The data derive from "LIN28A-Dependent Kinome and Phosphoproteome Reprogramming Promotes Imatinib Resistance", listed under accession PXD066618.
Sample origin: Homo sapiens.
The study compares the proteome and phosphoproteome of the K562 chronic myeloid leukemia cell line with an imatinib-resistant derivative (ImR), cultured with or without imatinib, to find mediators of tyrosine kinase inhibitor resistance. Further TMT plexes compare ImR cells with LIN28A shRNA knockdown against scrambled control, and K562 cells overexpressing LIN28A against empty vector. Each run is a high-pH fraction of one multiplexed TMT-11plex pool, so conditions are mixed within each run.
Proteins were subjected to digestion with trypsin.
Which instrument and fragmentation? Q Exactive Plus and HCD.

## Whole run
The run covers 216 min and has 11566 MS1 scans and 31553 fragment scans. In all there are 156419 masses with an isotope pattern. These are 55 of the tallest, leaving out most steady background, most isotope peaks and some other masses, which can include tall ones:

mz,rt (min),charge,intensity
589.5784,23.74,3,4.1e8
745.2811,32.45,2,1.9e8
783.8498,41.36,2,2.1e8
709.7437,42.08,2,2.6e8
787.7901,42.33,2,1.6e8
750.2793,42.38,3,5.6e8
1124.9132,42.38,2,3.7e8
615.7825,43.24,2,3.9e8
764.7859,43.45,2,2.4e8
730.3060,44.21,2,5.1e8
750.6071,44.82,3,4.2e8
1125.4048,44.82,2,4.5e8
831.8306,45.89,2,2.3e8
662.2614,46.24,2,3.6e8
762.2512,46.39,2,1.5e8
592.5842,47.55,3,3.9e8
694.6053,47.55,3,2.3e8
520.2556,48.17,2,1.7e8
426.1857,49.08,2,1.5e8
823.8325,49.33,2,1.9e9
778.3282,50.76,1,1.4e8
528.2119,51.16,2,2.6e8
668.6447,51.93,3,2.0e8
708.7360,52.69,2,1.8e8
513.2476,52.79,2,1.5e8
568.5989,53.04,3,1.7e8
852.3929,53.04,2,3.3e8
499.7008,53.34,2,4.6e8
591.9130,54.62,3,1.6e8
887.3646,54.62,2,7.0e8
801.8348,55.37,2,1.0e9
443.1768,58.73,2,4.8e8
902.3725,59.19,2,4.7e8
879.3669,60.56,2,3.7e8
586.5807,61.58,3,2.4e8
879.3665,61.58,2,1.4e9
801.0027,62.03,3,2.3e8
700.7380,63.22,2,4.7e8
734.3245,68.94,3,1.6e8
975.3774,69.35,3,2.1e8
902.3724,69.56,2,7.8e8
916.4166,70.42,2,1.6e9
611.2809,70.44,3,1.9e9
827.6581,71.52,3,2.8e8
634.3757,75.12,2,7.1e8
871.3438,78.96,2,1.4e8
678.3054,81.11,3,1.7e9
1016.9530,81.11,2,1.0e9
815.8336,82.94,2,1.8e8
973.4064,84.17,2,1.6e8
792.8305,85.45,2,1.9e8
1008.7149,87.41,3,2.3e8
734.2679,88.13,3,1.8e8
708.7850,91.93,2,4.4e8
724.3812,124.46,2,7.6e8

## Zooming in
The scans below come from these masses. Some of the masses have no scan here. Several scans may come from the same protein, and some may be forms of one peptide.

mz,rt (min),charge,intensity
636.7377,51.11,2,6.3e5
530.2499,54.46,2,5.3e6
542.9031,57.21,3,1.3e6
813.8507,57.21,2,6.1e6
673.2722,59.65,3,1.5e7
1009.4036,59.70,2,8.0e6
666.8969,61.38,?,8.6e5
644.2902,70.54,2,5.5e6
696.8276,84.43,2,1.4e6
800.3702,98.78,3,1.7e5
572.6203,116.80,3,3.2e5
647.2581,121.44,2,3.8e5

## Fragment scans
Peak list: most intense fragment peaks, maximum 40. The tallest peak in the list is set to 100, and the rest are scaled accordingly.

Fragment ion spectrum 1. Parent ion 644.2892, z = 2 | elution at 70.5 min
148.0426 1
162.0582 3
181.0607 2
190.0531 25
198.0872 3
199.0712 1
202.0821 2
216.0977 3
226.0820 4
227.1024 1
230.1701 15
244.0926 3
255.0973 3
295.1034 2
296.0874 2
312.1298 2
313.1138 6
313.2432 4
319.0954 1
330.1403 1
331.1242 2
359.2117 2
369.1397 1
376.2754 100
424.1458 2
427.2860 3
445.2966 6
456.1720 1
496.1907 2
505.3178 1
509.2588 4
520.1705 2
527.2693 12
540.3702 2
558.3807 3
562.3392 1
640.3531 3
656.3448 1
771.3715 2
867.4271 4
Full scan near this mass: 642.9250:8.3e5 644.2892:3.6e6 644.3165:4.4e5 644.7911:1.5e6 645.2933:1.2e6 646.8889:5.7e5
First choice: no reliable match

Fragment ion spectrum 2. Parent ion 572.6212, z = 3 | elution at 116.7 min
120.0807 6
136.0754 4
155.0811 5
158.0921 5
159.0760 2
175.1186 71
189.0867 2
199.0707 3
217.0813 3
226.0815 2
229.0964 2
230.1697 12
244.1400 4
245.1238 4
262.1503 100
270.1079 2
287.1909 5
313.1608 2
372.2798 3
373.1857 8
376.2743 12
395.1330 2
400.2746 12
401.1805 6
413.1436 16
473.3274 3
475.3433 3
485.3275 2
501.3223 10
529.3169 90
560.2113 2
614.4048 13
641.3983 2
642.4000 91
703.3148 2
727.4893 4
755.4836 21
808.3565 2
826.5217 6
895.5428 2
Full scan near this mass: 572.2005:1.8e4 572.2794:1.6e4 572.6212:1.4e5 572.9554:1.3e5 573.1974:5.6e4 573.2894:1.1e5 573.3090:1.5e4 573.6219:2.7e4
First choice: (+229.16)-GLELIASENFC(+47.98)SR (90%)
From: Serine hydroxymethyltransferase, mitochondrial (SHMT2, P34897)
Peak assignments: immonium F (120.08), y1-NH3 (158.09), internal AS (159.08), y1 (175.12), internal SE-CO (189.09), internal SE-H2O (199.07), internal SE (217.08), intact tag (230.17), y2-H2O (244.14), y2-NH3 (245.12), y2 (262.15), b1 (287.19), a2 (372.28), y3-H2O (395.13), b2 (400.27), y3 (413.14), a3 (501.32), b3 (529.32), y4 (560.21), a4 (614.40), b4 (642.40), a5 (727.49), b5 (755.48), b6 (826.52), b7-H2O (895.54)

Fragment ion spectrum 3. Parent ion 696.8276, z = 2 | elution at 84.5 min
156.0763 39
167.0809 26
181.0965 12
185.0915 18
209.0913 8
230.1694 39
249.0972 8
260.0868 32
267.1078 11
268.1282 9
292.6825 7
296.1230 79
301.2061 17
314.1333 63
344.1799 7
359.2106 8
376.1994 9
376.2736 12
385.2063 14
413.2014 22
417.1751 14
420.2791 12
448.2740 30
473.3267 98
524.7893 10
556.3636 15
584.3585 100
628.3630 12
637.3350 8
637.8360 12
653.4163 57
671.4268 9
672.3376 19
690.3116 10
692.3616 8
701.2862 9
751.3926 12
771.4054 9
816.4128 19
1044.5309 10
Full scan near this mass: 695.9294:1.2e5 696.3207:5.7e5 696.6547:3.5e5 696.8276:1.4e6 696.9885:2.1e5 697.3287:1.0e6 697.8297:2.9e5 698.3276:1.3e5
First choice: (+229.16)-AFPM(+15.99)PGFDEH (90%)
From: Serine hydroxymethyltransferase, mitochondrial (SHMT2, P34897)
Peak assignments: y1 (156.08), intact tag (230.17), y2-H2O (267.11), b1 (301.21), a2 (420.28), b2 (448.27), b4-CH4SO (628.36), b4 (692.36), y6 (701.29), b5-H2O (771.41), b8-CH4SO (1044.53)

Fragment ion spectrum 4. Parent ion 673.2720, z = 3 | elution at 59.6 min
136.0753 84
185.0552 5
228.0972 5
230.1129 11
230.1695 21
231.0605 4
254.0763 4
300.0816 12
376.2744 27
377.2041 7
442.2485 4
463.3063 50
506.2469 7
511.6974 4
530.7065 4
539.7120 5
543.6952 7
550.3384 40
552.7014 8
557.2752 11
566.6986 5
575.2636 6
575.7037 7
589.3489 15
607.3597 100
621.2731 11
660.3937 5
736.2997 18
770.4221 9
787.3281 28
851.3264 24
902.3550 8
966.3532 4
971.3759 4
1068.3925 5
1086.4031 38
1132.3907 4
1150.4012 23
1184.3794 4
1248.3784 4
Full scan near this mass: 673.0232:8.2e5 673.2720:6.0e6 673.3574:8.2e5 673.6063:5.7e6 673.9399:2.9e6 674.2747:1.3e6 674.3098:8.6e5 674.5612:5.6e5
First choice: (+229.16)-M(+15.99)EDDDDS(+79.97)DYGSSK(+229.16) (99%)
From: Nuclear ubiquitous casein and cyclin-dependent kinase substrate 1 (NUCKS1, Q9H1E3)
Peak assignments: immonium Y (136.08), intact tag (230.17), internal DD (231.06), y1 (376.27), b1 (377.20), b2-CH4SO (442.25), y2 (463.31), b2 (506.25), y3 (550.34), b3-CH4SO (557.28), y4-H2O (589.35), y4 (607.36), b3 (621.27), b4 (736.30), y5 (770.42), b5-CH4SO (787.33), b5 (851.33), b6-CH4SO (902.36), b6 (966.35), b8-H3PO4 (1150.40), b8-CH4SO (1184.38), b8 (1248.38)

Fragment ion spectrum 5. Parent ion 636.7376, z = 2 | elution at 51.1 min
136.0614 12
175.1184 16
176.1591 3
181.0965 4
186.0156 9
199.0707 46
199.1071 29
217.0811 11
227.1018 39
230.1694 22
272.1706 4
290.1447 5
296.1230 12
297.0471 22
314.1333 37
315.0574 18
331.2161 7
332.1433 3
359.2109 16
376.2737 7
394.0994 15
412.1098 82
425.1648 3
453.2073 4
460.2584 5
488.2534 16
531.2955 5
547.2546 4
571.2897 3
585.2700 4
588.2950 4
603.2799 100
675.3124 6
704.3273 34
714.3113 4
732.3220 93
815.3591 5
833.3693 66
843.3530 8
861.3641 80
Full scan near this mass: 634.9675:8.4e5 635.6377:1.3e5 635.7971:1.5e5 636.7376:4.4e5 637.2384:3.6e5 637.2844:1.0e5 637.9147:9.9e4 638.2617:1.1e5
First choice: (+229.16)-EEDEEPES(+79.97) (99%)
From: Nuclear ubiquitous casein and cyclin-dependent kinase substrate 1 (NUCKS1, Q9H1E3)
Peak assignments: y1 (186.02), internal EP-CO (199.11), y2-H3PO4 (217.08), internal EP (227.10), intact tag (230.17), y2-H2O (297.05), y3-H3PO4 (314.13), y2 (315.06), a1 (331.22), b1 (359.21), y3-H2O (394.10), y3 (412.11), a2 (460.26), b2 (488.25), b3-H2O (585.27), b3 (603.28), a4 (704.33), b4-H2O (714.31), b4 (732.32), a5 (833.37), b5-H2O (843.35), b5 (861.36)

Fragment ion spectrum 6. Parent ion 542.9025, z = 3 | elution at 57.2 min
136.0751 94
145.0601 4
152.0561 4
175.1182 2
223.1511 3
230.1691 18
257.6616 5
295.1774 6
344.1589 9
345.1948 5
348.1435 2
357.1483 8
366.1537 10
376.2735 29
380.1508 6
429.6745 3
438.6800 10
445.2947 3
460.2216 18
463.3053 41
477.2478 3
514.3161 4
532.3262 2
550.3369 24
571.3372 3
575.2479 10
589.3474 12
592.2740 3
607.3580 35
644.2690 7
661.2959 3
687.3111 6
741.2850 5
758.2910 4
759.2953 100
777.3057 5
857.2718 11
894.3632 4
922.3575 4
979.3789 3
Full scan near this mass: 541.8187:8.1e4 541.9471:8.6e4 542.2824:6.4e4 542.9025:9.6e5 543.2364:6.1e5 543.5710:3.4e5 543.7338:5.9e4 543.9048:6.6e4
Against scan 4, the neutral mass is about 391.11 Da lighter. Recurring here: that scan's y1, y2, y3 and y4. Shifted by that mass: scan 4's b4 to 345.19 (b1 here), b5 to 460.22 (b2 here), b6 to 575.25 (b3 here), b8 to 857.27 (b5 here).
First choice: (+229.16)-DDDS(+79.97)DYGSSK(+229.16) (99%)
From: Nuclear ubiquitous casein and cyclin-dependent kinase substrate 1 (NUCKS1, Q9H1E3)
Peak assignments: immonium Y (136.08), internal GS (145.06), y2-H2O++ (223.15), intact tag (230.17), y4-H2O++ (295.18), b1 (345.19), y1 (376.27), y2-H2O (445.29), b2 (460.22), y2 (463.31), y3-H2O (532.33), y3 (550.34), b3 (575.25), y4-H2O (589.35), y4 (607.36), b4-H3PO4 (644.27), b5-H3PO4 (759.30), b5 (857.27), b6-H3PO4 (922.36), b7-H3PO4 (979.38)

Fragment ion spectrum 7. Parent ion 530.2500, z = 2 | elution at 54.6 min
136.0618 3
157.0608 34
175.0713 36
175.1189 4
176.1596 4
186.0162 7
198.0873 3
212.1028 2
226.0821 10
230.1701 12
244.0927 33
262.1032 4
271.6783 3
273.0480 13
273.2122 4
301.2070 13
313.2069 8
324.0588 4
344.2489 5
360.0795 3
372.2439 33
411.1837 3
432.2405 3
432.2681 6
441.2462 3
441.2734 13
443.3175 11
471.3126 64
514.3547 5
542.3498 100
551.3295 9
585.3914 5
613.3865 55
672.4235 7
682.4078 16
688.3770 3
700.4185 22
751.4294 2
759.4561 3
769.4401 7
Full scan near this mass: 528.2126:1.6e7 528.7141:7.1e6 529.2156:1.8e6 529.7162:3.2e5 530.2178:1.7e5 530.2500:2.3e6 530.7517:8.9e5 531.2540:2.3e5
First choice: (+229.16)-AAVAASSSS(+79.97) (85%); (+229.16)-AAVAASSS(+79.97)S (10%)
From: Large ribosomal subunit protein eL37 (RPL37, P61927)
Peak assignments under the best match: y2-H3PO4 (175.07), y1 (186.02), intact tag (230.17), y3-H3PO4 (262.10), y2 (273.05), a1 (273.21), b1 (301.21), a2 (344.25), y3 (360.08), b2 (372.24), a3 (443.32), b3 (471.31), a4 (514.35), b4 (542.35), a5 (585.39), b5 (613.39), a6 (672.42), b6-H2O (682.41), b6 (700.42), b7-H2O (769.44)

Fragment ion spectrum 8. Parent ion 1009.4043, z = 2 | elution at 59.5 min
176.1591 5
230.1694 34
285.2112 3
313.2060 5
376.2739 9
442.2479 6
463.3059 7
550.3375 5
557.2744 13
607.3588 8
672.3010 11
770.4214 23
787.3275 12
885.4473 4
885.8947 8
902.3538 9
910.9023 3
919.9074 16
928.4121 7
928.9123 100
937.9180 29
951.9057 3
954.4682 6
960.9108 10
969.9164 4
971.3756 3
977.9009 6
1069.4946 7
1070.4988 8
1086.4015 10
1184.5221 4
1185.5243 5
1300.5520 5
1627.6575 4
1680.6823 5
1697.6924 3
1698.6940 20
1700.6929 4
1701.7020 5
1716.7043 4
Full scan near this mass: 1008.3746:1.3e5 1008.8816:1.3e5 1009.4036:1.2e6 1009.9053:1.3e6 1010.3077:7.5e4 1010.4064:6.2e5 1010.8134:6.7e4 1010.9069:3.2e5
The same neutral mass as scan 4, at another charge and at about the same time. Recurring here: scan 4's y1, y2, y3, y4 and y5.
First choice: (+229.16)-M(+15.99)EDDDDS(+79.97)DYGSSK(+229.16) (99%)
From: Nuclear ubiquitous casein and cyclin-dependent kinase substrate 1 (NUCKS1, Q9H1E3)
Peak assignments: intact tag (230.17), y1 (376.27), b2-CH4SO (442.25), y2 (463.31), y3 (550.34), b3-CH4SO (557.27), y4 (607.36), b4-CH4SO (672.30), y5 (770.42), b5-CH4SO (787.33), y6 (885.45), b6-CH4SO (902.35), y7-H3PO4 (954.47), y8-H3PO4 (1069.49), y8-H3PO4 M+1 (1070.50), y9-H3PO4 (1184.52), y9-H3PO4 M+1 (1185.52)

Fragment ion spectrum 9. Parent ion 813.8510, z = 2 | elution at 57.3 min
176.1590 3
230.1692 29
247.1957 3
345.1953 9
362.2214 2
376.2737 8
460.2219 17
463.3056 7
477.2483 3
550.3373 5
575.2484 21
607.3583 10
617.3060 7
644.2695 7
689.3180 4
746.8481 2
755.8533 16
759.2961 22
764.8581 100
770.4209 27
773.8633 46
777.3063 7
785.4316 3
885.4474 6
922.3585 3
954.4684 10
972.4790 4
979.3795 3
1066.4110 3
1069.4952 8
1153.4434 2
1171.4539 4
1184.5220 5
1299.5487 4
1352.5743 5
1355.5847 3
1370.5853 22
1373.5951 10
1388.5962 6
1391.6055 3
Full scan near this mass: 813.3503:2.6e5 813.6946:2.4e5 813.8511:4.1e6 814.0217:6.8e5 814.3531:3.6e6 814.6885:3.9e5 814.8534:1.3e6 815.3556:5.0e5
The same neutral mass as scan 6, in a different charge state and at about the same time. Recurring here: that scan's b1, b2, b3, y1, y2, y3 and y4.
First choice: (+229.16)-DDDS(+79.97)DYGSSK(+229.16) (99%)
From: Nuclear ubiquitous casein and cyclin-dependent kinase substrate 1 (NUCKS1, Q9H1E3)
Peak assignments: intact tag (230.17), b1 (345.20), y1 (376.27), b2 (460.22), y2 (463.31), y3 (550.34), b3 (575.25), y4 (607.36), b4-H3PO4 (644.27), b5-H3PO4 (759.30), p-H3PO4++ (764.86), y5 (770.42), y6 (885.45), b6-H3PO4 (922.36), y7-H3PO4 (954.47), b7-H3PO4 (979.38), b8-H3PO4 (1066.41), y8-H3PO4 (1069.50), b9-H3PO4 (1153.44), y9-H3PO4 (1184.52)

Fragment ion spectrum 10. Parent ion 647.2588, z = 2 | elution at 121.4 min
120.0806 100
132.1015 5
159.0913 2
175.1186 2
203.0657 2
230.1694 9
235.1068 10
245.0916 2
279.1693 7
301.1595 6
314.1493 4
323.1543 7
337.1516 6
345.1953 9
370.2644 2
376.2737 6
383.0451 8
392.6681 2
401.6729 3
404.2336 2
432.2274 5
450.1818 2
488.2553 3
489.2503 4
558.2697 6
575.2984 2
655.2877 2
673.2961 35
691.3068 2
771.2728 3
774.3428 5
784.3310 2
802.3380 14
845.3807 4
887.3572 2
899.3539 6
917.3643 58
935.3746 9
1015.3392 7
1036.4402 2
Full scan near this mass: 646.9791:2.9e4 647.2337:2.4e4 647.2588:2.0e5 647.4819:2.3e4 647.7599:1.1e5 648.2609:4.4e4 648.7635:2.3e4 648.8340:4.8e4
First choice: (+229.16)-DSGS(+79.97)DEDFL (99%)
From: Nuclear ubiquitous casein and cyclin-dependent kinase substrate 1 (NUCKS1, Q9H1E3)
Peak assignments: immonium F (120.08), y1 (132.10), intact tag (230.17), y2 (279.17), b1 (345.20), a2 (404.23), b2 (432.23), b3 (489.25), b4-H3PO4 (558.27), b5-H3PO4 (673.30), b5 (771.27), b6-H3PO4 (802.34), b7-H3PO4 (917.36), b7 (1015.34)

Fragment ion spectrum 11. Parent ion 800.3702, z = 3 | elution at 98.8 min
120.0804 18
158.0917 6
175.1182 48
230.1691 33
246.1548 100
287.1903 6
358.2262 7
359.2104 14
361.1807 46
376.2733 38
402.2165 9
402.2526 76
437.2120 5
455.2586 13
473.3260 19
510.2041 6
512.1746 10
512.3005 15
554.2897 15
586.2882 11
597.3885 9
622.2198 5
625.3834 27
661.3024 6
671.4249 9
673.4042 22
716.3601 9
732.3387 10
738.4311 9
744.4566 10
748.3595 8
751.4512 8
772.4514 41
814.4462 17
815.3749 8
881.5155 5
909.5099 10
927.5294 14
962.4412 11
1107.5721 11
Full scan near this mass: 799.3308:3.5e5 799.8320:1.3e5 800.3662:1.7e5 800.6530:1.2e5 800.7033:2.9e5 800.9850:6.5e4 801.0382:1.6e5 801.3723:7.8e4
First choice: (+229.16)-GPQLFHM(+15.99)DPSGTFVQC(+47.98)DAR (90%)
From: Proteasome subunit alpha type-5 (PSMA5, P28066)
Peak assignments: immonium F (120.08), y1-NH3 (158.09), y1 (175.12), intact tag (230.17), y2 (246.15), b1 (287.19), y3 (361.18), b6++ (455.26), y4 (512.17), b3 (512.30), b8++ (586.29), a4 (597.39), y5-H2O (622.22), b4 (625.38), a5 (744.46), b12-H2O++ (748.36), b5 (772.45), a6 (881.52), b6 (909.51), b8-CH4SO (1107.57)

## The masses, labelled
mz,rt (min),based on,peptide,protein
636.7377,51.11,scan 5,(+229.16)-EEDEEPES(+79.97),NUCKS1
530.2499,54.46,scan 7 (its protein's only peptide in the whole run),(+229.16)-AAVAASSSS(+79.97) (site uncertain),RPL37 (rests on one peptide)
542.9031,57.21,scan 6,(+229.16)-DDDS(+79.97)DYGSSK(+229.16),NUCKS1
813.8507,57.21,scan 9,(+229.16)-DDDS(+79.97)DYGSSK(+229.16),NUCKS1
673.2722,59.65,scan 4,(+229.16)-M(+15.99)EDDDDS(+79.97)DYGSSK(+229.16),NUCKS1
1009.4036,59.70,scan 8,(+229.16)-M(+15.99)EDDDDS(+79.97)DYGSSK(+229.16),NUCKS1
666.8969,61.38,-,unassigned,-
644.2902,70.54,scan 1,unassigned,-
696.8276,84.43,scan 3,(+229.16)-AFPM(+15.99)PGFDEH,SHMT2
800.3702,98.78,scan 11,(+229.16)-GPQLFHM(+15.99)DPSGTFVQC(+47.98)DAR,PSMA5
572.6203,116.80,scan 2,(+229.16)-GLELIASENFC(+47.98)SR,SHMT2
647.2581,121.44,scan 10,(+229.16)-DSGS(+79.97)DEDFL,NUCKS1

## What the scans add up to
- Scans 2 and 3: 2 peptides of Serine hydroxymethyltransferase, mitochondrial (SHMT2, P34897). These scans cover residues 70-82 and 495-504 of its 504 residues.
- Scans 4, 5, 6, 8, 9 and 10: 4 peptides of Nuclear ubiquitous casein and cyclin-dependent kinase substrate 1 (NUCKS1, Q9H1E3). These scans cover residues 129-150 and 207-214 of its 243 residues.